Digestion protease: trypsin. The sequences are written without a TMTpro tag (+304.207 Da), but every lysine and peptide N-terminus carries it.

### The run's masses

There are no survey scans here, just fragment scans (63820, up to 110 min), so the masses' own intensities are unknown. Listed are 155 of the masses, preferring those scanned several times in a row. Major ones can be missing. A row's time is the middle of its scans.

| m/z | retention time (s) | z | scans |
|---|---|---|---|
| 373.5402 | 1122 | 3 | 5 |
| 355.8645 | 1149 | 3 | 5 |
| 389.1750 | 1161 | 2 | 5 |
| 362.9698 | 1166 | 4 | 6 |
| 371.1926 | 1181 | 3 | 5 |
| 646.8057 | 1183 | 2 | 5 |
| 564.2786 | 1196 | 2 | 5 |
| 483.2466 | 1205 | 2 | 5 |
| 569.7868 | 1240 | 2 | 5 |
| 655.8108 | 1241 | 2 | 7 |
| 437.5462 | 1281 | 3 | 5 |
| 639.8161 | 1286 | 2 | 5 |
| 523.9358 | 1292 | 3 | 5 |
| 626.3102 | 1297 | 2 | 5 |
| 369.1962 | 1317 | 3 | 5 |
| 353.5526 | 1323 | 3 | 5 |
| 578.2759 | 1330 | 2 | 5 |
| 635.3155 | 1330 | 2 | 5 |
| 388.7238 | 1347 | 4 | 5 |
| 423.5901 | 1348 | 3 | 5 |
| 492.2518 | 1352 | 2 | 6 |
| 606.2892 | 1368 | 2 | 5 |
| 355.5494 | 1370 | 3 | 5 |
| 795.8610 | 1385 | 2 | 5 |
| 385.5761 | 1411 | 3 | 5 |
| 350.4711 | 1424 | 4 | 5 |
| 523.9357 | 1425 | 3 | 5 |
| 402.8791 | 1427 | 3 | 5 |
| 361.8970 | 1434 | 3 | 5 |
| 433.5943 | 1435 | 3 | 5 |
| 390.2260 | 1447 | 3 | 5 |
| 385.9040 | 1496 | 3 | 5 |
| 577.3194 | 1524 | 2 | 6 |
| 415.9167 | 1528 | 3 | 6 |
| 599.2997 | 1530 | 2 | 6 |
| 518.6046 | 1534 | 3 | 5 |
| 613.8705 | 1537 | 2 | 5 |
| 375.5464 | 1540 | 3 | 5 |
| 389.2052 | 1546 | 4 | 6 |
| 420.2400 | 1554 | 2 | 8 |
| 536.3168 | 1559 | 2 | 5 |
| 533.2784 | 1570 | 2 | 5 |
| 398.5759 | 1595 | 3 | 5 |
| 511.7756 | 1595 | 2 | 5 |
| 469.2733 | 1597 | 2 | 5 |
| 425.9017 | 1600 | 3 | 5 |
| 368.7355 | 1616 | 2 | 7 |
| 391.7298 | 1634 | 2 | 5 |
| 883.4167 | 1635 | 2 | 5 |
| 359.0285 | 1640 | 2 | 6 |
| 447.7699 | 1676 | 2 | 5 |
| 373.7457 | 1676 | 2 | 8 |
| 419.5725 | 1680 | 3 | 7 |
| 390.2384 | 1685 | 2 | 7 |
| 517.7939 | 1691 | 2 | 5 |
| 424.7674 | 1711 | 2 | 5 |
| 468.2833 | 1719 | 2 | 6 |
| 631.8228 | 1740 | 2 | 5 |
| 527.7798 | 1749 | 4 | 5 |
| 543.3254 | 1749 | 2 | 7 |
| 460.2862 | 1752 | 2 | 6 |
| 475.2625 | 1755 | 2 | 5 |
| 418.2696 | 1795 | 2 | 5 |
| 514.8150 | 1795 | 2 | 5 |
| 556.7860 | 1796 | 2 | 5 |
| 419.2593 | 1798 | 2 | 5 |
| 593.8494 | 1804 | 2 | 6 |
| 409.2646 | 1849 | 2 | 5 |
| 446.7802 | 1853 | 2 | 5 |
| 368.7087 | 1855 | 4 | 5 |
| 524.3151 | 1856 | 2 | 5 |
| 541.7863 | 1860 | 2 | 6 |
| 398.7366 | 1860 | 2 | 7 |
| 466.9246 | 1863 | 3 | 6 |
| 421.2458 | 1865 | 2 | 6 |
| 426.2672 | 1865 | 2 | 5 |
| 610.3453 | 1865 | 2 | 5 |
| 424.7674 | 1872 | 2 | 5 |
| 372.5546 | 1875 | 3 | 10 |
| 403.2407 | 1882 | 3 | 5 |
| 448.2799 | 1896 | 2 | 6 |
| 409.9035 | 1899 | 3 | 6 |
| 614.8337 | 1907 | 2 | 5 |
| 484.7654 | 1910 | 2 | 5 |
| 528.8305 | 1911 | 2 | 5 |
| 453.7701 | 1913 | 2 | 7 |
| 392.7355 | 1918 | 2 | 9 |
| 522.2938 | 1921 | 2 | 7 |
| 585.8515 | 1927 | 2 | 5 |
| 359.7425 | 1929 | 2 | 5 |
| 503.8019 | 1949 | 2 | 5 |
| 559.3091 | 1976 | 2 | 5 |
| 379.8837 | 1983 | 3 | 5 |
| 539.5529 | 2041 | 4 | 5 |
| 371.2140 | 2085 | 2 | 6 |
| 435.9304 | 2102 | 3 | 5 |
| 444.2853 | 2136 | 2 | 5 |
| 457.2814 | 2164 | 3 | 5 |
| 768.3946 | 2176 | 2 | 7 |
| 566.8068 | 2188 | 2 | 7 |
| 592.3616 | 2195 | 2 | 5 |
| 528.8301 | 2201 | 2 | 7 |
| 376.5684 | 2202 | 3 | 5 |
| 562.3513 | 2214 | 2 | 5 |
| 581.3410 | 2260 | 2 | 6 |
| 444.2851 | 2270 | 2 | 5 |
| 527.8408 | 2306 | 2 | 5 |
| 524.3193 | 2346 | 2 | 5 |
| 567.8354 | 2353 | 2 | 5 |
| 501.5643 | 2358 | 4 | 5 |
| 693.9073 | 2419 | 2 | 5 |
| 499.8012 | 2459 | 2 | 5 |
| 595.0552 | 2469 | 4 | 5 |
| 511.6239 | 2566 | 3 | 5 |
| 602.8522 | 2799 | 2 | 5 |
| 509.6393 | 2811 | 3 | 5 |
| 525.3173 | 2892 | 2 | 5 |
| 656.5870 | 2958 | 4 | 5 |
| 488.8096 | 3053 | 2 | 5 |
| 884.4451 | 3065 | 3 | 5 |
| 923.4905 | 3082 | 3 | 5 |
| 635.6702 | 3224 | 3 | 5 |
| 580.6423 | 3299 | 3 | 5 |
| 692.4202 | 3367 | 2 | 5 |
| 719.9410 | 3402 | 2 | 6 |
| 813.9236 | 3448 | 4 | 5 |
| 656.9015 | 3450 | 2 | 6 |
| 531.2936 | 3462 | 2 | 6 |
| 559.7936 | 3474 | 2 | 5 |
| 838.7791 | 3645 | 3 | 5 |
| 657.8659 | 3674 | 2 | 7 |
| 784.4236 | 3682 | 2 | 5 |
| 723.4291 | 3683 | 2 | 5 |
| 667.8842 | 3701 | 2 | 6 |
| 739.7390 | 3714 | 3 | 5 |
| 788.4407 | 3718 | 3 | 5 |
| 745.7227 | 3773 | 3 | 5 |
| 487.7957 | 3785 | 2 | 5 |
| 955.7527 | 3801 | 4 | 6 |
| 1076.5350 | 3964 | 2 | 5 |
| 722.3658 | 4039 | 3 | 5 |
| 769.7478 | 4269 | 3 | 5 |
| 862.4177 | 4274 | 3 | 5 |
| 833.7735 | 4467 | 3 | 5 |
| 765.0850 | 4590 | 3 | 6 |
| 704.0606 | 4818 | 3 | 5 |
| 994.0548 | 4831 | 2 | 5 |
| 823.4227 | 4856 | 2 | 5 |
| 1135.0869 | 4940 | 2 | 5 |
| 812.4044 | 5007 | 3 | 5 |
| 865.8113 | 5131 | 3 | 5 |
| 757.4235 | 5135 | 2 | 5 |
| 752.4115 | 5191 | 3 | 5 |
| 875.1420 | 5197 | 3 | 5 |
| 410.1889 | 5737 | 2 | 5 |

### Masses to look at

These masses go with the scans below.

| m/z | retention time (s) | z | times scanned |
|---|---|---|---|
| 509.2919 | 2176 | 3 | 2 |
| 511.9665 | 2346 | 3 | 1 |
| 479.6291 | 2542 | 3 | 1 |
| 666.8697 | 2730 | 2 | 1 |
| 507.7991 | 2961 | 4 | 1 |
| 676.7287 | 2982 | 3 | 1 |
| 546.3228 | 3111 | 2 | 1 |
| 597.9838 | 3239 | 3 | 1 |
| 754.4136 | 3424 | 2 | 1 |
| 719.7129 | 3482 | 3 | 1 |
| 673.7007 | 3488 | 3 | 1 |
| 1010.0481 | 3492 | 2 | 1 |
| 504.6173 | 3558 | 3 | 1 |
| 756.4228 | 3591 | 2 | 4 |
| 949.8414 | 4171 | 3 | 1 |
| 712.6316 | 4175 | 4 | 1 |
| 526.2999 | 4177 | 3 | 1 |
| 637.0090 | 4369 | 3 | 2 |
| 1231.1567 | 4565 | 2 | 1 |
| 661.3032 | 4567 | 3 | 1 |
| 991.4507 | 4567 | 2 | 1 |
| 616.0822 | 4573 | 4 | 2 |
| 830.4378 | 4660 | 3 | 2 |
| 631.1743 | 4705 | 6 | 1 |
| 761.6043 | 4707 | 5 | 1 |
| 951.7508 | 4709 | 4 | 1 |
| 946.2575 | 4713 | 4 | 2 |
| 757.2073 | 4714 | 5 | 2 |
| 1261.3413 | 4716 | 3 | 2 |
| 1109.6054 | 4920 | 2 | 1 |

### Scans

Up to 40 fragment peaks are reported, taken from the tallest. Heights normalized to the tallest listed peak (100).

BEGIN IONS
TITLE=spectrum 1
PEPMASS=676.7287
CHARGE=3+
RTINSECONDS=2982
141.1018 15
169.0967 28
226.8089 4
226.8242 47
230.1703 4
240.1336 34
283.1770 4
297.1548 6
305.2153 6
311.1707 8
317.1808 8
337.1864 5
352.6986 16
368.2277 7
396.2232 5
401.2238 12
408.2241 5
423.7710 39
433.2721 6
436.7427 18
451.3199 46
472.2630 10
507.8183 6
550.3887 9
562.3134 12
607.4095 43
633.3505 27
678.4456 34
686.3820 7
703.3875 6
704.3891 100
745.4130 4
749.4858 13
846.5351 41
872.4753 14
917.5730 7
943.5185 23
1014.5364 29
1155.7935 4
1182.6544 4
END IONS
Ion assignments: {"int. AP-CO": 141.1018, "int. AP": 169.0967, "int. AAP": 240.1336, "int. PAAG": 297.1548, "tag ion": 305.2153, "int. AAPA": 311.1707, "int. APAP": 337.1864, "int. PAAGV": 396.2232, "int. PAAAP": 408.2241, "y6 2+": 423.7710, "b1": 433.2721, "y1": 451.3199, "y8 2+": 507.8183, "y2": 550.3887, "b2": 562.3134, "y3": 607.4095, "b3": 633.3505, "y4": 678.4456, "b4-H2O": 686.3820, "b4": 704.3891, "y5": 749.4858, "y6": 846.5351, "b6": 872.4753, "y7": 917.5730, "b7": 943.5185, "b10": 1182.6544}
Best match: QEAAPAAAPAPAAGVK - 0.99

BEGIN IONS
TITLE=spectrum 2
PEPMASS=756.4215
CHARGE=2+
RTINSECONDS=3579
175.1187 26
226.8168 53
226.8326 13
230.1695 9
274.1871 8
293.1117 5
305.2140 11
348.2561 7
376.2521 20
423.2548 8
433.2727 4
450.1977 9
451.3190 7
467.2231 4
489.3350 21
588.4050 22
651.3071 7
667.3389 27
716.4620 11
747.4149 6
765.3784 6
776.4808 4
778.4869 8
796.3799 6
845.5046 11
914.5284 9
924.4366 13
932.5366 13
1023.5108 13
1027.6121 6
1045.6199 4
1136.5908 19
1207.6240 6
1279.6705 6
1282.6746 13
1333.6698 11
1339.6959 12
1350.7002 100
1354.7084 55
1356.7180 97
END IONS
Ion assignments: {"y1": 175.1187, "tag ion": 305.2140, "a1": 348.2561, "b1": 376.2521, "y3-NH3": 450.1977, "y3": 467.2231, "b2": 489.3350, "b3": 588.4050, "y5": 667.3389, "b4": 716.4620, "p-H2O 2+": 747.4149, "y6": 796.3799, "b5": 845.5046, "b6-H2O": 914.5284, "y7": 924.4366, "b6": 932.5366, "y8": 1023.5108, "b7-H2O": 1027.6121, "b7": 1045.6199, "y9": 1136.5908}
Best match: ALVQESIYER - 0.99

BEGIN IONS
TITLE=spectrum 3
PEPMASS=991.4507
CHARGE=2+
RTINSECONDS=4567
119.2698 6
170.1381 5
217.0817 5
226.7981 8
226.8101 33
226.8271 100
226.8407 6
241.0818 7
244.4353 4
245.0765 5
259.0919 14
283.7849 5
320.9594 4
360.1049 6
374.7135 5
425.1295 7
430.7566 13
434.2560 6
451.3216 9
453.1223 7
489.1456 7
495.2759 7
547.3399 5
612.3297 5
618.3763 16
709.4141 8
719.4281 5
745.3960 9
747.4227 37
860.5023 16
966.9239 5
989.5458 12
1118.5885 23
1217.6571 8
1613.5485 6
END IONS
Ion assignments: {"y2-H2O": 259.0919, "int. EDD": 360.1049, "b1": 434.2560, "y4-H2O": 489.1456, "b2": 547.3399, "b3": 618.3763, "a4": 719.4281, "b4": 747.4227, "b5": 860.5023, "b6": 989.5458, "b7": 1118.5885, "b8": 1217.6571}
Best match: ELAELEEVEEDDEE - 0.99

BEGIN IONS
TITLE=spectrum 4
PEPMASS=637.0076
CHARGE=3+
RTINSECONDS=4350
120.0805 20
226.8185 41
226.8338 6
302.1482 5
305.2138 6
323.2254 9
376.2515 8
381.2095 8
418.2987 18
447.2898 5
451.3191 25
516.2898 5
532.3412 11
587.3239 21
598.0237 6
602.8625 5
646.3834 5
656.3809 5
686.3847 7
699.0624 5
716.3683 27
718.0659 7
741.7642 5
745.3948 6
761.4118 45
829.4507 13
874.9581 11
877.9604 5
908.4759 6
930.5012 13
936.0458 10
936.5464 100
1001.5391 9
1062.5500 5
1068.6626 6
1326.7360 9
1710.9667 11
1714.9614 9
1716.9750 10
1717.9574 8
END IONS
Ion assignments: {"imm F": 120.0805, "tag ion": 305.2138, "b1": 418.2987, "y4": 516.2898, "b2": 532.3412, "y5": 587.3239, "b3": 646.3834, "y6": 716.3683, "b4": 761.4118, "y7": 829.4507, "b5": 908.4759, "y8": 930.5012, "y9": 1001.5391, "b7-H2O": 1062.5500}
Best match: INNDFATLEANVQR - 0.99

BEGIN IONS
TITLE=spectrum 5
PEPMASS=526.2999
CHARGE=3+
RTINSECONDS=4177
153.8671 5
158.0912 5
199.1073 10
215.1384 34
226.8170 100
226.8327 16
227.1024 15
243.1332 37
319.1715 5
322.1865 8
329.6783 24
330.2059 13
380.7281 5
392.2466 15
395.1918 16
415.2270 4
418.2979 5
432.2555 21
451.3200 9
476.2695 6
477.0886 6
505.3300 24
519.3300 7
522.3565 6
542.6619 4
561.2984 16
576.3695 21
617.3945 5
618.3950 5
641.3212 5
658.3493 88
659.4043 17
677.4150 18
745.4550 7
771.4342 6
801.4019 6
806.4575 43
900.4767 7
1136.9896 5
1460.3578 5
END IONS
Ion assignments: {"y1-NH3": 158.0912, "int. PE-CO": 199.1073, "int. EL-CO": 215.1384, "int. PE": 227.1024, "int. EL": 243.1332, "y3": 319.1715, "y6 2+": 329.6783, "b1": 392.2466, "y4-NH3": 415.2270, "y4": 432.2555, "b2": 505.3300, "y5": 561.2984, "b3": 576.3695, "y6-NH3": 641.3212, "y6": 658.3493, "b4-H2O": 659.4043, "b4": 677.4150, "y7": 771.4342, "b5": 806.4575, "y8": 900.4767}
Best match: SLATELPEISGR - 0.99

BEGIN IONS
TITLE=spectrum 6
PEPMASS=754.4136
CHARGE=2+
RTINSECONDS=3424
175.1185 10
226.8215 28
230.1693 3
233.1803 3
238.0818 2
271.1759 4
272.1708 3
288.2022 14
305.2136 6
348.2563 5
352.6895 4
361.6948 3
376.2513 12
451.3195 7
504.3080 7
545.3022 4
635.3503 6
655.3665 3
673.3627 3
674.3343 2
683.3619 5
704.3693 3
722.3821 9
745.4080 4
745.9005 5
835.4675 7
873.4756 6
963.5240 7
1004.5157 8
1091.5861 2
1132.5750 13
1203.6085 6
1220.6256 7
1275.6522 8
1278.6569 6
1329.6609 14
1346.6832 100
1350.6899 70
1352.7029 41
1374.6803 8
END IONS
Ion assignments: {"y1": 175.1185, "y2-NH3": 271.1759, "y2": 288.2022, "tag ion": 305.2136, "a1": 348.2563, "b1": 376.2513, "b2": 504.3080, "y4": 545.3022, "b3": 635.3503, "y5": 673.3627, "b4-H2O": 704.3693, "b4": 722.3821, "p-H2O 2+": 745.4080, "p-NH3 2+": 745.9005, "b5": 835.4675, "y7": 873.4756, "b6": 963.5240, "y8": 1004.5157, "b7": 1091.5861, "y9": 1132.5750, "b8-NH3": 1203.6085, "b8": 1220.6256}
Best match: AQMSLQQELR - 0.99

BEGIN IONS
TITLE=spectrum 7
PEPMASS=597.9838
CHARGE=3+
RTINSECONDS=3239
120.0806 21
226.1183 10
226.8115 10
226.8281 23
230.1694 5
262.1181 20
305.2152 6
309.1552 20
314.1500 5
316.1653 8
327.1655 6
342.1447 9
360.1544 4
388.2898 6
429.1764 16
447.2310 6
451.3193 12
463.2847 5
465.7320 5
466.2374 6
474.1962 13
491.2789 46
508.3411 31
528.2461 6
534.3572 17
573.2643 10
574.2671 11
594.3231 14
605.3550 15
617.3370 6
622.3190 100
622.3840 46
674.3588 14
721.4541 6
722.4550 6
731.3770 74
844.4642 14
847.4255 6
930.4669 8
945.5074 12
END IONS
Ion assignments: {"int. PQ": 226.1183, "tag ion": 305.2152, "int. PQT-H2O": 309.1552, "int. PQT": 327.1655, "y4": 447.2310, "a2": 463.2847, "b2": 491.2789, "a3": 594.3231, "y6": 617.3370, "b3": 622.3190, "y7": 674.3588, "y8": 731.3770, "y9": 844.4642, "b5": 847.4255, "b6-H2O": 930.4669, "y10": 945.5074}
Best match: GEMPQTIGGGIGQSR - 0.99

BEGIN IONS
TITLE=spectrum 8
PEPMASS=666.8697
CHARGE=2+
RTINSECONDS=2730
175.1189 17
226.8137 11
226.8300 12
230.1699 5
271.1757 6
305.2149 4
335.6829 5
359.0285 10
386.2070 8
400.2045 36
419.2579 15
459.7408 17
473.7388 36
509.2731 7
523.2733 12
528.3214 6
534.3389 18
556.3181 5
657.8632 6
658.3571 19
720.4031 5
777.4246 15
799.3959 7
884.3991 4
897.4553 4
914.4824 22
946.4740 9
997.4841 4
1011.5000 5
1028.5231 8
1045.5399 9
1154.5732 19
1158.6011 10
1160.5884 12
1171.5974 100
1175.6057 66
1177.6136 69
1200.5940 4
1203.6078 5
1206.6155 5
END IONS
Ion assignments: {"y1": 175.1189, "y2-NH3": 271.1757, "tag ion": 305.2149, "b4 2+": 335.6829, "b5 2+": 400.2045, "b1": 419.2579, "b6 2+": 473.7388, "b7 2+": 523.2733, "a2": 528.3214, "y4": 534.3389, "b2": 556.3181, "p-H2O 2+": 657.8632, "p-NH3 2+": 658.3571, "y6": 720.4031, "y7": 777.4246, "b5": 799.3959, "y8-NH3": 897.4553, "y8": 914.4824, "b6": 946.4740, "b7": 1045.5399}
Best match: NHGGEFVLR - 0.99

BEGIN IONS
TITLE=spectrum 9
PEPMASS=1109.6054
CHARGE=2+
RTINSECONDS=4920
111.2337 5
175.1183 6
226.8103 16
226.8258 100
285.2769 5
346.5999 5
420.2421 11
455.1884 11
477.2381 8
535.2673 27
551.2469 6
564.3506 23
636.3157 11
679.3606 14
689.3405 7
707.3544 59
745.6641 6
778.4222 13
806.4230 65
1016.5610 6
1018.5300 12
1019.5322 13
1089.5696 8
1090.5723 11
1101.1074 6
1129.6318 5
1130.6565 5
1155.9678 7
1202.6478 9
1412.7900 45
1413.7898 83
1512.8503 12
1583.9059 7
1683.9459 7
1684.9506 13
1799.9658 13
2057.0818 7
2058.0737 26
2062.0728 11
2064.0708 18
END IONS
Ion assignments: {"y1": 175.1183, "b1": 420.2421, "int. PNQD": 455.1884, "b2": 535.2673, "y4": 564.3506, "b3": 636.3157, "a4": 679.3606, "b4-H2O": 689.3405, "b4": 707.3544, "a5": 778.4222, "b5": 806.4230, "b7": 1016.5610, "y8": 1018.5300, "y8 M+1": 1019.5322, "y9": 1089.5696, "y9 M+1": 1090.5723, "b8": 1129.6318, "y10": 1202.6478, "y12": 1412.7900, "y15": 1683.9459, "y15 M+1": 1684.9506}
Best match: DDTAVPLLAPNQDIYLR - 0.99

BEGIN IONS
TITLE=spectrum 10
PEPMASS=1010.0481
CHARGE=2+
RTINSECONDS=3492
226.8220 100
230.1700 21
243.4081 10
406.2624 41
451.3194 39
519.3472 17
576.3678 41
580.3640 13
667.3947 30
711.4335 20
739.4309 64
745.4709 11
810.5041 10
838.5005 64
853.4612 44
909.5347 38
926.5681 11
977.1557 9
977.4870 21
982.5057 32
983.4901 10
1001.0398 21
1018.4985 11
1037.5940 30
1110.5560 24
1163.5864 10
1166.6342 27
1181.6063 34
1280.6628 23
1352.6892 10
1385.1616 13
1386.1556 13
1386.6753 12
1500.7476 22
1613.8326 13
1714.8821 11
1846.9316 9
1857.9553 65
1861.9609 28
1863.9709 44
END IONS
Ion assignments: {"b1": 406.2624, "y1": 451.3194, "b2": 519.3472, "b3": 576.3678, "y2": 580.3640, "y3": 667.3947, "a4": 711.4335, "b4": 739.4309, "a5": 810.5041, "b5": 838.5005, "y5": 853.4612, "b6": 909.5347, "y6": 982.5057, "p-H2O 2+": 1001.0398, "b7": 1037.5940, "y7": 1110.5560, "y8-H2O": 1163.5864, "b8": 1166.6342, "y8": 1181.6063, "y9": 1280.6628, "b10": 1352.6892, "y11": 1500.7476, "y12": 1613.8326}
Best match: TLGYVAQEGESEK - 0.99

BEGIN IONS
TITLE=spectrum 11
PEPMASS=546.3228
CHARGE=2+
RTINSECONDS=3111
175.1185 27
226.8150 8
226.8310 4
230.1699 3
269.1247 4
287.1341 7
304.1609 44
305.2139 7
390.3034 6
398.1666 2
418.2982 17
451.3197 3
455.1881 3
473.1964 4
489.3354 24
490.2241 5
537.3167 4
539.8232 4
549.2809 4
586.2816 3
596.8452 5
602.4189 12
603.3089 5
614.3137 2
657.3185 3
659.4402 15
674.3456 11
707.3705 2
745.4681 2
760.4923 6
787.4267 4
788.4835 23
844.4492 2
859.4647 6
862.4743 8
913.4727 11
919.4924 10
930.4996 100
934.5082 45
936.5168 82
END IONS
Ion assignments: {"y1": 175.1185, "y2-NH3": 287.1341, "y2": 304.1609, "tag ion": 305.2139, "a1": 390.3034, "b1": 418.2982, "y4-NH3": 473.1964, "b2": 489.3354, "y4": 490.2241, "p-H2O 2+": 537.3167, "y5-NH3": 586.2816, "b3": 602.4189, "y5": 603.3089, "y6-NH3": 657.3185, "b4": 659.4402, "y6": 674.3456, "a5": 760.4923, "b5": 788.4835}
Best match: LALGEER - 0.90

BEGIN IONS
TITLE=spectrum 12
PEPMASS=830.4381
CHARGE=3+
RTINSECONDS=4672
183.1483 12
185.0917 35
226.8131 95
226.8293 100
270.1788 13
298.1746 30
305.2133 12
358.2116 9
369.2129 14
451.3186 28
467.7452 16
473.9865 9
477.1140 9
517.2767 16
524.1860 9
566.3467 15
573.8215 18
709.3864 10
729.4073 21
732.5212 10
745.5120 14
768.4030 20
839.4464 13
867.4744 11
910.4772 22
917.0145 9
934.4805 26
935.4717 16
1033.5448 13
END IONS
Ion assignments: {"tag ion": 305.2133, "y1": 451.3186, "y2": 566.3467, "y4": 768.4030, "y5": 839.4464, "y6": 910.4772, "b6": 934.4805, "b7": 1033.5448}
Best match: TNLEGDVLAQAYAADSS[+27.9949]K - 0.35; another sequence or form - 0.65

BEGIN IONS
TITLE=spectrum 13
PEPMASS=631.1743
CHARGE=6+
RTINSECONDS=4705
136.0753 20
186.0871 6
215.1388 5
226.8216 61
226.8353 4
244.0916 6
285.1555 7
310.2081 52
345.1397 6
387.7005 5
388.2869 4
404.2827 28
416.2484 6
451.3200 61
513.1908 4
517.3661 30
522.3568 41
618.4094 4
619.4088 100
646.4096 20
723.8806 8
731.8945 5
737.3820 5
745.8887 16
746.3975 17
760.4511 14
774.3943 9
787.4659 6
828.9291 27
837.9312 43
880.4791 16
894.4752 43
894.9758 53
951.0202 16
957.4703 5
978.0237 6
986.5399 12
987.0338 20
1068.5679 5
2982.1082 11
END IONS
Ion assignments: {"imm Y": 136.0753, "int. NA": 186.0871, "int. TL": 215.1388, "int. EN": 244.0916, "int. VGQ": 285.1555, "y3 2+": 310.2081, "int. TQD": 345.1397, "b1": 404.2827, "y1": 451.3200, "b2": 517.3661, "y2": 522.3568, "a3": 618.4094, "y3": 619.4088, "b3": 646.4096, "b11-NH3 2+": 737.3820, "b11 2+": 745.8887, "b4": 760.4511, "y5-NH3": 787.4659, "b13-H2O 2+": 828.9291, "b13 2+": 837.9312, "b14 2+": 894.4752, "b14 2+ M+1": 894.9758, "b15 2+": 951.0202, "b16-NH3 2+": 978.0237, "b16 2+": 986.5399, "b16 2+ M+1": 987.0338}
Best match: VLENAEGDRTTPSIIAYTQDGETLVGQPAK - 0.90

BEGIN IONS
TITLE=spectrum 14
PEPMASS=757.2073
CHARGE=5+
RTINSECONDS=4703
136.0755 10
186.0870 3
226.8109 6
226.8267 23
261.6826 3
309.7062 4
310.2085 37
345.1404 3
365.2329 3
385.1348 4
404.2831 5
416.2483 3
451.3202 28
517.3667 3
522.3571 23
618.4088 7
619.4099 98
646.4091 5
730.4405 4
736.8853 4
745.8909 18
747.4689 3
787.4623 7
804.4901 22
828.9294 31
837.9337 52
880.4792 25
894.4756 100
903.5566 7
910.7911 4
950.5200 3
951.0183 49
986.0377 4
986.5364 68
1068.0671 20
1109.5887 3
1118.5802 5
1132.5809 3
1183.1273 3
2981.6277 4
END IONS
Same neutral mass as scan 13, in a different charge state and at about the same time. Recurring here: scan 13's b13 2+, b14 2+, b15 2+, b16 2+, y1, y2, y3 and y3 2+.
Ion assignments: {"imm Y": 136.0755, "int. NA": 186.0870, "y2 2+": 261.6826, "y3 2+": 310.2085, "int. TQD": 345.1404, "b1": 404.2831, "y1": 451.3202, "b2": 517.3667, "y2": 522.3571, "a3": 618.4088, "y3": 619.4099, "b3": 646.4091, "y4-NH3": 730.4405, "b11-H2O 2+": 736.8853, "b11 2+": 745.8909, "y4": 747.4689, "y5-NH3": 787.4623, "y5": 804.4901, "b13-H2O 2+": 828.9294, "b13 2+": 837.9337, "b14 2+": 894.4756, "y6": 903.5566, "b15 2+": 951.0183, "b16 2+": 986.5364, "b17 2+": 1068.0671, "b18-H2O 2+": 1109.5887, "b8": 1132.5809}
Best match: VLENAEGDRTTPSIIAYTQDGETLVGQPAK - 0.99

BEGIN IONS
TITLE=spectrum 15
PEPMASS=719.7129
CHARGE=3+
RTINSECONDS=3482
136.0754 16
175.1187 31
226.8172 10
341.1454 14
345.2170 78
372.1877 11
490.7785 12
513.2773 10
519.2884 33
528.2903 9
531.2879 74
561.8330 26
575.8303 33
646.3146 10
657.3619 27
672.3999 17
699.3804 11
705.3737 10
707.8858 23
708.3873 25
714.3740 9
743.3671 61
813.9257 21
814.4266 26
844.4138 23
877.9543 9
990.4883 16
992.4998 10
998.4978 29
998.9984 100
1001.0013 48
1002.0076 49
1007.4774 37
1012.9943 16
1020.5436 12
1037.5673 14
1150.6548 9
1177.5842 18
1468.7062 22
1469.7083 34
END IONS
Ion assignments: {"imm Y": 136.0754, "y1": 175.1187, "int. PDQ": 341.1454, "b3 2+": 345.2170, "y6 2+": 372.1877, "b5 2+": 490.7785, "y4-H2O": 513.2773, "b6 2+": 519.2884, "y4": 531.2879, "b7 2+": 575.8303, "y5": 646.3146, "b8 2+": 657.3619, "b3-NH3": 672.3999, "b9 2+": 707.8858, "b9 2+ M+1": 708.3873, "y6": 743.3671, "b11 2+": 813.9257, "b11 2+ M+1": 814.4266, "y7": 844.4138, "b12 2+": 877.9543, "y8": 1007.4774, "b6-NH3": 1020.5436, "b6": 1037.5673, "b7": 1150.6548, "y10": 1177.5842, "y12": 1468.7062, "y12 M+1": 1469.7083}
Best match: RLDYQGIYTPDQVER - 0.99

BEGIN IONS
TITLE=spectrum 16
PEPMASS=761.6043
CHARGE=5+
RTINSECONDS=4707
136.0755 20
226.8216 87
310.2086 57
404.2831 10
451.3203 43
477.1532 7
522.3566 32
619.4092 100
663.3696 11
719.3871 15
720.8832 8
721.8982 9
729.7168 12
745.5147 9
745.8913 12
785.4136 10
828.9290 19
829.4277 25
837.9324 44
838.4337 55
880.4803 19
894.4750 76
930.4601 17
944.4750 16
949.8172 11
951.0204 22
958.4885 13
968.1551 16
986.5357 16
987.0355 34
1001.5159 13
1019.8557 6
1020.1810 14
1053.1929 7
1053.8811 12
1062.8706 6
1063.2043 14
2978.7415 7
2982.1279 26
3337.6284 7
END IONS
Ion assignments: {"imm Y": 136.0755, "y3 2+": 310.2086, "b1": 404.2831, "y1": 451.3203, "y2": 522.3566, "y3": 619.4092, "y10 2+": 663.3696, "y11 2+": 720.8832, "b11 2+": 745.8913, "b12-H2O 2+": 785.4136, "b13-H2O 2+": 828.9290, "b13-NH3 2+": 829.4277, "b13 2+": 837.9324, "b13 2+ M+1": 838.4337, "b14 2+": 894.4750, "b15 2+": 951.0204, "b16 2+": 986.5357, "b16 2+ M+1": 987.0355}
Best match: VLENAEGDRTTPSIIAYTQDGETLVGQPAK and a sodium ion in place of a proton (+21.982 Da), position not fixed by the fragments - 0.40; another sequence or form - 0.60

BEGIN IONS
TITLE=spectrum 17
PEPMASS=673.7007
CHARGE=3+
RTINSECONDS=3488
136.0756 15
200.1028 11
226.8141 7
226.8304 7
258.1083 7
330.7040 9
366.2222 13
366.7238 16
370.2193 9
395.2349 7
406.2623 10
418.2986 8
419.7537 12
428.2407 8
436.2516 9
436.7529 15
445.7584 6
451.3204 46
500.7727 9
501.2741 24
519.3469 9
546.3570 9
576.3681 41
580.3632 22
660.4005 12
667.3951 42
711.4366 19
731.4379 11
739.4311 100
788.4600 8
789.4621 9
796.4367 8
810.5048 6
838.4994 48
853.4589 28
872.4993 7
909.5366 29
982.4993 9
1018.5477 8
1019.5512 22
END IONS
The same neutral mass as scan 10, at another charge and at about the same time. Recurring here: that scan's b4, b5, b6, y1, y2, y3, y5 and y6.
Ion assignments: {"imm Y": 136.0756, "int. AQ": 200.1028, "int. QE": 258.1083, "b1": 406.2623, "y1": 451.3204, "b2": 519.3469, "b3": 576.3681, "y2": 580.3632, "y3": 667.3951, "a4": 711.4366, "b4": 739.4311, "y4": 796.4367, "a5": 810.5048, "b5": 838.4994, "y5": 853.4589, "b6": 909.5366, "y6": 982.4993}
Best match: TLGYVAQEGESEK - 0.99

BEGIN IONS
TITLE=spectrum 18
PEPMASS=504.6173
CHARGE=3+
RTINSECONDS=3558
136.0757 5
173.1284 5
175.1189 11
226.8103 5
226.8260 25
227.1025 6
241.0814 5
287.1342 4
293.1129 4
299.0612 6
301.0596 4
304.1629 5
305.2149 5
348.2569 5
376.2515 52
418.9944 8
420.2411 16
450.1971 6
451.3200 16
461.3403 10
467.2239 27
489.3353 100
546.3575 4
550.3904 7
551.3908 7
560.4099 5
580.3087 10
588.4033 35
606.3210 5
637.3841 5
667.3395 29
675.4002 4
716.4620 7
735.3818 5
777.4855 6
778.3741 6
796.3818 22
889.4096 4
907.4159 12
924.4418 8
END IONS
Same neutral mass as scan 2, in a different charge state and at about the same time. The peaks in common include that scan's b2, b3, b4, y1, y3, y5, y6 and y7.
Ion assignments: {"imm Y": 136.0757, "y1": 175.1189, "y2-NH3": 287.1342, "int. YE": 293.1129, "y2": 304.1629, "tag ion": 305.2149, "a1": 348.2569, "b1": 376.2515, "y3-NH3": 450.1971, "a2": 461.3403, "y3": 467.2239, "b2": 489.3353, "a3": 560.4099, "y4": 580.3087, "b3": 588.4033, "y5": 667.3395, "b4": 716.4620, "y6-H2O": 778.3741, "y6": 796.3818, "y7-NH3": 907.4159, "y7": 924.4418}
Best match: ALVQESIYER - 0.99

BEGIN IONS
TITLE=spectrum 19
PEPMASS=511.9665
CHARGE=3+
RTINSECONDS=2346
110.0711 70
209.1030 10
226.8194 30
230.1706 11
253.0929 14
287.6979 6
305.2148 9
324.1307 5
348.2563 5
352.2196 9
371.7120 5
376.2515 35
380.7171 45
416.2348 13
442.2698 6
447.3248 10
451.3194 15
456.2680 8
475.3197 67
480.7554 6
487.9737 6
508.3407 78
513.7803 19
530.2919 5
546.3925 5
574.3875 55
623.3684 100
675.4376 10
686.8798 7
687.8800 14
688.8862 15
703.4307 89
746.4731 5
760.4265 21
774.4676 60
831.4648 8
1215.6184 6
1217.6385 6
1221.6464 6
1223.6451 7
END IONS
Ion assignments: {"imm H": 110.0711, "int. AH": 209.1030, "int. HD": 253.0929, "tag ion": 305.2148, "int. AHD": 324.1307, "a1": 348.2563, "y4-H2O 2+": 371.7120, "b1": 376.2515, "y4 2+": 380.7171, "y5 2+": 416.2348, "a2": 447.3248, "y1": 451.3194, "b6 2+": 456.2680, "b2": 475.3197, "y6 2+": 480.7554, "y2": 508.3407, "b7 2+": 513.7803, "y7 2+": 530.2919, "a3": 546.3925, "b3": 574.3875, "y3": 623.3684, "a4": 675.4376, "b4": 703.4307, "a5": 746.4731, "y4": 760.4265, "b5": 774.4676, "y5": 831.4648}
Best match: AVVEAHDGK - 0.99

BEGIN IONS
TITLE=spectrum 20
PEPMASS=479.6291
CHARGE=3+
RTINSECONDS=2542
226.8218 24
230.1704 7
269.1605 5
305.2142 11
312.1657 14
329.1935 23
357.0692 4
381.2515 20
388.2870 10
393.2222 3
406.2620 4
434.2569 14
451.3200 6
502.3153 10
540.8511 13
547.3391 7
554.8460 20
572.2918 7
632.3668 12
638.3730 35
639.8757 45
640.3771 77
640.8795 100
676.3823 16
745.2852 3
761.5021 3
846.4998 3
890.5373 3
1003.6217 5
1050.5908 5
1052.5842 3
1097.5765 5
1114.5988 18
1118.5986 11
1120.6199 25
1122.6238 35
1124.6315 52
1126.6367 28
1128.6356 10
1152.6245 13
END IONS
Ion assignments: {"tag ion": 305.2142, "y3-NH3": 312.1657, "y3": 329.1935, "y4 2+": 381.2515, "a1": 406.2620, "b1": 434.2569, "y6 2+": 502.3153, "b2": 547.3391, "b4 2+": 554.8460, "b3": 676.3823, "y4": 761.5021, "y5": 890.5373, "y6": 1003.6217}
Best match: ELEKPGR - 0.95

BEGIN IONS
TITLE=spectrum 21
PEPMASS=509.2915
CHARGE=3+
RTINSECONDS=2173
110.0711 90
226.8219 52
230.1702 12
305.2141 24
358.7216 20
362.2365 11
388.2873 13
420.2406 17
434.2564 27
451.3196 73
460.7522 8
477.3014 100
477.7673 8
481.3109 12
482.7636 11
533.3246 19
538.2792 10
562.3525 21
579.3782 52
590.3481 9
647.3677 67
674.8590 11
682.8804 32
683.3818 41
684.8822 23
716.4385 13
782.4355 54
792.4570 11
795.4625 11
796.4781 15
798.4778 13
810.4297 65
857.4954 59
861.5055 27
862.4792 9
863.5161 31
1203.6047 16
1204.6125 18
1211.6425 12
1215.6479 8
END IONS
Ion assignments: {"imm H": 110.0711, "tag ion": 305.2141, "y3 2+": 358.7216, "b1": 434.2564, "y1": 451.3196, "b2": 533.3246, "b7 2+": 538.2792, "a3": 562.3525, "y2": 579.3782, "b3": 590.3481, "b4": 647.3677, "y3": 716.4385, "a5": 782.4355, "b5": 810.4297, "y4-NH3": 862.4792}
Best match: EVGGYHQK - 0.99

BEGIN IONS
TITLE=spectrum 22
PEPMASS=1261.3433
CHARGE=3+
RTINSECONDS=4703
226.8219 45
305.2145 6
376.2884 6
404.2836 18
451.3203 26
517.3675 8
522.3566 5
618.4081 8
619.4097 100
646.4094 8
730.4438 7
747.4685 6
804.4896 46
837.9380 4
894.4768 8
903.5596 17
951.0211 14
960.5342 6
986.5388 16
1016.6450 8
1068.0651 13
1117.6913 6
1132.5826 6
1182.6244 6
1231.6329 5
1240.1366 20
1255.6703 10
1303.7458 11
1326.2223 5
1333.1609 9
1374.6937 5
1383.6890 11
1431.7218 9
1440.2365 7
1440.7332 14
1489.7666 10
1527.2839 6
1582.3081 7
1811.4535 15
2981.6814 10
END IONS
The same neutral mass as scan 13, at another charge and at about the same time. Shared peaks include scan 13's b3, b13 2+, b14 2+, b15 2+, b16 2+, y1, y2 and y3.
Ion assignments: {"tag ion": 305.2145, "a1": 376.2884, "b1": 404.2836, "y1": 451.3203, "b2": 517.3675, "y2": 522.3566, "y3": 619.4097, "b3": 646.4094, "y4-NH3": 730.4438, "y4": 747.4685, "y5": 804.4896, "b13 2+": 837.9380, "b14 2+": 894.4768, "y6": 903.5596, "b15 2+": 951.0211, "b6": 960.5342, "b16 2+": 986.5388, "y7": 1016.6450, "b17 2+": 1068.0651, "y8": 1117.6913, "b8": 1132.5826, "b19 2+": 1182.6244, "b20-NH3 2+": 1231.6329, "b20 2+": 1240.1366, "p-NH3 3+": 1255.6703, "y10": 1303.7458, "b22 2+": 1333.1609, "b23-H2O 2+": 1374.6937, "b23 2+": 1383.6890, "b24-NH3 2+": 1431.7218, "b24 2+": 1440.2365, "b24 2+ M+1": 1440.7332, "b25 2+": 1489.7666, "b27 2+": 1582.3081}
Best match: VLENAEGDRTTPSIIAYTQDGETLVGQPAK - 0.99

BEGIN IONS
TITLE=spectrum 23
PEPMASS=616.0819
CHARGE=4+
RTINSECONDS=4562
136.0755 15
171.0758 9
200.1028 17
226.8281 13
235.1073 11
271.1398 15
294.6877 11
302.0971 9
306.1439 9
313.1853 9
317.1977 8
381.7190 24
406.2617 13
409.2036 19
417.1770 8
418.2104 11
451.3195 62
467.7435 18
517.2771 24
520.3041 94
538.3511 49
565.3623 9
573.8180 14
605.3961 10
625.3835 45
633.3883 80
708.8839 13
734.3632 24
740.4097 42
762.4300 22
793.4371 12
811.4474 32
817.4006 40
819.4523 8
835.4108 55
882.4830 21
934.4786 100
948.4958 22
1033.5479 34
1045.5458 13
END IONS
Ion assignments: {"imm Y": 136.0755, "int. AQ": 200.1028, "int. AY": 235.1073, "int. AQA": 271.1398, "int. EGD": 302.0971, "int. AYA": 306.1439, "int. LAQ": 313.1853, "b1": 406.2617, "y1": 451.3195, "b2": 520.3041, "y2": 538.3511, "a3": 605.3961, "y3": 625.3835, "b3": 633.3883, "y4": 740.4097, "b4": 762.4300, "y5-H2O": 793.4371, "y5": 811.4474, "b5": 819.4523, "y6": 882.4830, "b6": 934.4786, "b7": 1033.5479, "y7": 1045.5458}
Best match: TNLEGDVLAQAYAADSSK - 0.99

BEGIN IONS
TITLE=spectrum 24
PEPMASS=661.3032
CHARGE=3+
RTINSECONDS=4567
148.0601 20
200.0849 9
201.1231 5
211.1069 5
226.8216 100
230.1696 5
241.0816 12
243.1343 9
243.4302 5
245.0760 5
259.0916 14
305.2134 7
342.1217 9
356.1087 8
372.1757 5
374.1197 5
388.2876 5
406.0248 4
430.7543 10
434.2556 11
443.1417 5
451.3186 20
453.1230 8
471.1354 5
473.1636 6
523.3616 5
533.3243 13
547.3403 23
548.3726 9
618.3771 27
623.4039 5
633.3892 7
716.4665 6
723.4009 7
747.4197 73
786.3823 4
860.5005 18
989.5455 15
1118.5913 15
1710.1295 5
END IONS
Same neutral mass as scan 3, at another charge and at about the same time. The peaks in common include that scan's b1, b2, b3, b4, b5, b6 and b7.
Ion assignments: {"y1": 148.0601, "int. EL": 243.1343, "int. ED": 245.0760, "y2-H2O": 259.0916, "tag ion": 305.2134, "int. ELE": 372.1757, "y3-H2O": 374.1197, "b1": 434.2556, "b2": 547.3403, "b3": 618.3771, "b4": 747.4197, "b5": 860.5005, "b6": 989.5455, "b7": 1118.5913}
Best match: ELAELEEVEEDDEE - 0.99

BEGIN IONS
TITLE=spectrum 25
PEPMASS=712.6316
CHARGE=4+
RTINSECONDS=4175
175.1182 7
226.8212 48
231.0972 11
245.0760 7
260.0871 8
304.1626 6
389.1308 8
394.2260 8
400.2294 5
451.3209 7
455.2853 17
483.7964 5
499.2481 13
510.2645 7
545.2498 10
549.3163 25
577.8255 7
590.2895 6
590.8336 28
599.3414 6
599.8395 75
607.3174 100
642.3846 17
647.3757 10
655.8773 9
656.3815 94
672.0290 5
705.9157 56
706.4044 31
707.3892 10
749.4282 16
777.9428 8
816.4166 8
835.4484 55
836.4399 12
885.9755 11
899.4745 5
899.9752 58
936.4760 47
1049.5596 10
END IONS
Ion assignments: {"y1": 175.1182, "int. TE": 231.0972, "int. DE": 245.0760, "int. SGD": 260.0871, "y5 2+": 304.1626, "int. SGDE": 389.1308, "b3 2+": 455.2853, "b4 2+": 483.7964, "y4": 510.2645, "b5 2+": 549.3163, "y5-NH3": 590.2895, "b6-H2O 2+": 590.8336, "b6 2+": 599.8395, "y5": 607.3174, "b7-H2O 2+": 647.3757, "b7 2+": 656.3815, "b8 2+": 705.9157, "b9 2+": 749.4282, "b10 2+": 777.9428, "y15-H2O 2+": 816.4166, "b11 2+": 835.4484, "b12 2+": 899.9752, "y8": 936.4760, "y9": 1049.5596}
Best match: GKDGMTIVSGDEITEVPTYAR - 0.99

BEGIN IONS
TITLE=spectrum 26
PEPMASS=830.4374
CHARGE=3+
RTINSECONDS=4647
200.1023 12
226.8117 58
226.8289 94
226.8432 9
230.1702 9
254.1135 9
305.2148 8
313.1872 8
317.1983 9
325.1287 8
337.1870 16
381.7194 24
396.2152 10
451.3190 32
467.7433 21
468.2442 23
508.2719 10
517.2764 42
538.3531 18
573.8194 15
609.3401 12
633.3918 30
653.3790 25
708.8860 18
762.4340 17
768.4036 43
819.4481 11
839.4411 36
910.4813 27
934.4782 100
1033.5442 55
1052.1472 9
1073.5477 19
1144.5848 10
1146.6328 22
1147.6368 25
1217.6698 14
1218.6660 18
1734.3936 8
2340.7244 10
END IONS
Relative to scan 23, the neutral mass is about 27.99 Da heavier. The peaks in common include scan 23's b3, b4, b5, b6, b7, y1 and y2. Moved by the same mass: that scan's y3 to 653.3790, y4 to 768.4036, y5 to 839.4411, y6 to 910.4813, y7 to 1073.5477.
Ion assignments: {"int. AQ": 200.1023, "tag ion": 305.2148, "int. LAQ": 313.1872, "y1": 451.3190, "y2": 538.3531, "b3": 633.3918, "y3": 653.3790, "b4": 762.4340, "y4": 768.4036, "b5": 819.4481, "y5": 839.4411, "y6": 910.4813, "b6": 934.4782, "b7": 1033.5442, "y7": 1073.5477, "y8": 1144.5848, "b8": 1146.6328, "b8 M+1": 1147.6368, "b9": 1217.6698, "b9 M+1": 1218.6660}
Best match: TNLEGDVLAQAYAADS[+27.9949]SK - 0.90

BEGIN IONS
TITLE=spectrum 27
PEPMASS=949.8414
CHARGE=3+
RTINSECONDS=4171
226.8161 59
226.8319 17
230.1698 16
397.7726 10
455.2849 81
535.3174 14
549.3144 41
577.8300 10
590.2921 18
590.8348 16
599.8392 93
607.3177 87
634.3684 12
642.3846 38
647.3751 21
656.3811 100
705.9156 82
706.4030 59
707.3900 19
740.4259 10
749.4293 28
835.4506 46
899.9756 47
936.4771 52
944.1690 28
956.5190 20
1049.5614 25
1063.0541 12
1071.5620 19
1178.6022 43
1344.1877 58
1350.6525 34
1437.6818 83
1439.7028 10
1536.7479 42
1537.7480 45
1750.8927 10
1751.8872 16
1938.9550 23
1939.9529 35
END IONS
Same neutral mass as scan 25, at another charge and at about the same time. Shared peaks include scan 25's b7 2+, b8 2+, b9 2+, b11 2+, b12 2+, y5, y8 and y9.
Ion assignments: {"b2 2+": 397.7726, "b3 2+": 455.2849, "b5 2+": 549.3144, "y5-NH3": 590.2921, "b6-H2O 2+": 590.8348, "b6 2+": 599.8392, "y5": 607.3177, "b7-H2O 2+": 647.3751, "b7 2+": 656.3811, "b8 2+": 705.9156, "b9-H2O 2+": 740.4259, "b9 2+": 749.4293, "b11 2+": 835.4506, "b12 2+": 899.9756, "y8": 936.4771, "p-NH3 3+": 944.1690, "b13 2+": 956.5190, "y9": 1049.5614, "b15-NH3 2+": 1063.0541, "b15 2+": 1071.5620, "y10": 1178.6022, "y12": 1350.6525, "y13": 1437.6818, "y14": 1536.7479, "y14 M+1": 1537.7480, "y16": 1750.8927, "y16 M+1": 1751.8872, "y18": 1938.9550, "y18 M+1": 1939.9529}
Best match: GKDGMTIVSGDEITEVPTYAR - 0.99

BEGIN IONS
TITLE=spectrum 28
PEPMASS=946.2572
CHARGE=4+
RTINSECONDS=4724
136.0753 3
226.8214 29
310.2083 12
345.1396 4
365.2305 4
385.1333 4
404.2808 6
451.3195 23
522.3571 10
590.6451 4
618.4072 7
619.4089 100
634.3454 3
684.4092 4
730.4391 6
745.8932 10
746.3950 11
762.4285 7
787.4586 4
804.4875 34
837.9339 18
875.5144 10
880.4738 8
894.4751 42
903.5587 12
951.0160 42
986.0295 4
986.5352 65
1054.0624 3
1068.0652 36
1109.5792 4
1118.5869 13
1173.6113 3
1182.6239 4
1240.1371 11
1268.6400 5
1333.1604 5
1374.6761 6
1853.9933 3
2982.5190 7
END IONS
Same neutral mass as scan 14, in a different charge state and at about the same time. Recurring here: that scan's b16 2+, b17 2+, y1, y2, y3, y3 2+, y5 and y6.
Ion assignments: {"imm Y": 136.0753, "y3 2+": 310.2083, "int. TQD": 345.1396, "b1": 404.2808, "y1": 451.3195, "y2": 522.3571, "a3": 618.4072, "y3": 619.4089, "y4-NH3": 730.4391, "b11 2+": 745.8932, "b11 2+ M+1": 746.3950, "y5-NH3": 787.4586, "y5": 804.4875, "b13 2+": 837.9339, "b14 2+": 894.4751, "y6": 903.5587, "b15 2+": 951.0160, "b16 2+": 986.5352, "b17 2+": 1068.0652, "b18-H2O 2+": 1109.5792, "b18 2+": 1118.5869, "b19-H2O 2+": 1173.6113, "b19 2+": 1182.6239, "b20 2+": 1240.1371, "b21 2+": 1268.6400, "b22 2+": 1333.1604, "b23-H2O 2+": 1374.6761}
Best match: VLENAEGDRTTPSIIAYTQDGETLVGQPAK - 0.99

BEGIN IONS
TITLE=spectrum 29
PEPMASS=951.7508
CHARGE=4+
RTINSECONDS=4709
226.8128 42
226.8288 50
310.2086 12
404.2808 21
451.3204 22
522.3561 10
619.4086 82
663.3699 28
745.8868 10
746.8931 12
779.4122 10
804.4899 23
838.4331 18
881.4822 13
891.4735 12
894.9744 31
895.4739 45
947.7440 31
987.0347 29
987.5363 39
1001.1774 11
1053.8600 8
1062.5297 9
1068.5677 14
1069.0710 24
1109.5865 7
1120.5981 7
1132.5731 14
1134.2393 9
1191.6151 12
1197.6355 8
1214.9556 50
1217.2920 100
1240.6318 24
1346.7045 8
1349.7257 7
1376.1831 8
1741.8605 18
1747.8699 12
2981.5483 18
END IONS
Ion assignments: {"y3 2+": 310.2086, "b1": 404.2808, "y1": 451.3204, "y2": 522.3561, "y3": 619.4086, "y10 2+": 663.3699, "b11 2+": 745.8868, "y5": 804.4899, "y22 3+": 891.4735, "b18-H2O 2+": 1109.5865, "b8": 1132.5731, "y29 3+": 1134.2393}
Best match: VLENAEGDRTTPSIIAYTQDGETLVGQPAK, carrying a sodium ion in place of a proton (+21.982 Da) at an undetermined site - 0.40; another sequence or form - 0.60

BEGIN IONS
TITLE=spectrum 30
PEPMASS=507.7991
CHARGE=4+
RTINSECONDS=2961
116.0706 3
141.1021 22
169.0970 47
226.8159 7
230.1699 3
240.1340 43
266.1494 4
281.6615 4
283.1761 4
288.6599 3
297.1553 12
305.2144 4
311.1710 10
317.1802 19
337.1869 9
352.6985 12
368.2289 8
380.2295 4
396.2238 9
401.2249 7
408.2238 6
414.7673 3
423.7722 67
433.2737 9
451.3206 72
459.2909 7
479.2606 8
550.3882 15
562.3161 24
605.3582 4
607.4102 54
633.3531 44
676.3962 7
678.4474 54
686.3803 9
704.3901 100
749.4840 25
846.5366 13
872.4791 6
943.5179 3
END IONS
Same neutral mass as scan 1, at another charge and at about the same time. Shared peaks include scan 1's b7, y1, y2, y3, y4, y5, y6 and y6 2+.
Ion assignments: {"int. AP-CO": 141.1021, "int. AP": 169.0970, "int. AAP": 240.1340, "int. PAP": 266.1494, "int. PAAG": 297.1553, "tag ion": 305.2144, "int. AAPA": 311.1710, "int. APAP": 337.1869, "int. PAAGV": 396.2238, "int. PAAAP": 408.2238, "y6 2+": 423.7722, "b1": 433.2737, "y1": 451.3206, "y7 2+": 459.2909, "int. PAAAPA": 479.2606, "y2": 550.3882, "b2": 562.3161, "a3": 605.3582, "y3": 607.4102, "b3": 633.3531, "a4": 676.3962, "y4": 678.4474, "b4-H2O": 686.3803, "b4": 704.3901, "y5": 749.4840, "y6": 846.5366, "b6": 872.4791, "b7": 943.5179}
Best match: QEAAPAAAPAPAAGVK - 0.99

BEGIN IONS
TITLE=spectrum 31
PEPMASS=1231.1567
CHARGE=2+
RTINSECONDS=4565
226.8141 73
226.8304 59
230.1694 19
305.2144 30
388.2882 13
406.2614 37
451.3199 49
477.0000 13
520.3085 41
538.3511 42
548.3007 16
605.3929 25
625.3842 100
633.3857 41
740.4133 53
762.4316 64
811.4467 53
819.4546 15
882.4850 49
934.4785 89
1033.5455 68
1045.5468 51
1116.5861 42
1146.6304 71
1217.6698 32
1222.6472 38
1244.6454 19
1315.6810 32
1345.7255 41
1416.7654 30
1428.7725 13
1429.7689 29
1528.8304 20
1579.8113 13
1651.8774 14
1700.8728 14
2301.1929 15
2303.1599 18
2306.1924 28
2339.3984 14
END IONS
The same neutral mass as scan 23, in a different charge state and at about the same time. Shared peaks include that scan's b7, y1, y2, y3, y4, y5, y6 and y7.
Ion assignments: {"tag ion": 305.2144, "b1": 406.2614, "y1": 451.3199, "b2": 520.3085, "y2": 538.3511, "a3": 605.3929, "y3": 625.3842, "b3": 633.3857, "y4": 740.4133, "b4": 762.4316, "y5": 811.4467, "b5": 819.4546, "y6": 882.4850, "b6": 934.4785, "b7": 1033.5455, "y7": 1045.5468, "y8": 1116.5861, "b8": 1146.6304, "b9": 1217.6698, "p-NH3 2+": 1222.6472, "y9": 1244.6454, "y10": 1315.6810, "b10": 1345.7255, "b11": 1416.7654, "y11": 1428.7725}
Best match: TNLEGDVLAQAYAADSSK - 0.99

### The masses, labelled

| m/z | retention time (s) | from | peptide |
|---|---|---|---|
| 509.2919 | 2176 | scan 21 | EVGGYHQK |
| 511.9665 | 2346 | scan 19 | AVVEAHDGK |
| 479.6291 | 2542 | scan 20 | ELEKPGR |
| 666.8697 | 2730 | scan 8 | NHGGEFVLR |
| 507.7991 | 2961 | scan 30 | QEAAPAAAPAPAAGVK |
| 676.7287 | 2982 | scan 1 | QEAAPAAAPAPAAGVK |
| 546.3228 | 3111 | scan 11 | LALGEER |
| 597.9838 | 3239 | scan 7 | GEMPQTIGGGIGQSR |
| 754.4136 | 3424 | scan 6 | AQMSLQQELR |
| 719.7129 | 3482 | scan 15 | RLDYQGIYTPDQVER |
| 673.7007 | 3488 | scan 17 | TLGYVAQEGESEK |
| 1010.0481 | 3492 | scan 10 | TLGYVAQEGESEK |
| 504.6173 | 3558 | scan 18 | ALVQESIYER |
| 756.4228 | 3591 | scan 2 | ALVQESIYER |
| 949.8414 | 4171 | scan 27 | GKDGMTIVSGDEITEVPTYAR |
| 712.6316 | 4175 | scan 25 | GKDGMTIVSGDEITEVPTYAR |
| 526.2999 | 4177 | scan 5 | SLATELPEISGR |
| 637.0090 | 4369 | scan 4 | INNDFATLEANVQR |
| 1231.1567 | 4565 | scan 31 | TNLEGDVLAQAYAADSSK |
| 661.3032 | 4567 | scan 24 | ELAELEEVEEDDEE |
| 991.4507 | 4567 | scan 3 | ELAELEEVEEDDEE |
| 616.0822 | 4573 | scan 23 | TNLEGDVLAQAYAADSSK |
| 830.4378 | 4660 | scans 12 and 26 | TNLEGDVLAQAYAADS[+27.9949]SK |
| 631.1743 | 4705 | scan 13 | VLENAEGDRTTPSIIAYTQDGETLVGQPAK |
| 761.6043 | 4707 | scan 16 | VLENAEGDRTTPSIIAYTQDGETLVGQPAK + a sodium ion in place of a proton (+21.982 Da) (site open) (only a guess) |
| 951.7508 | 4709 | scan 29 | VLENAEGDRTTPSIIAYTQDGETLVGQPAK, carrying a sodium ion in place of a proton (+21.982 Da) at an undetermined site (only a guess) |
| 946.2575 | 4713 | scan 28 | VLENAEGDRTTPSIIAYTQDGETLVGQPAK |
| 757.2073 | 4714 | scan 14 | VLENAEGDRTTPSIIAYTQDGETLVGQPAK |
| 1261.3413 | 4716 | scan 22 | VLENAEGDRTTPSIIAYTQDGETLVGQPAK |
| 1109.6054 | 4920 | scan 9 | DDTAVPLLAPNQDIYLR |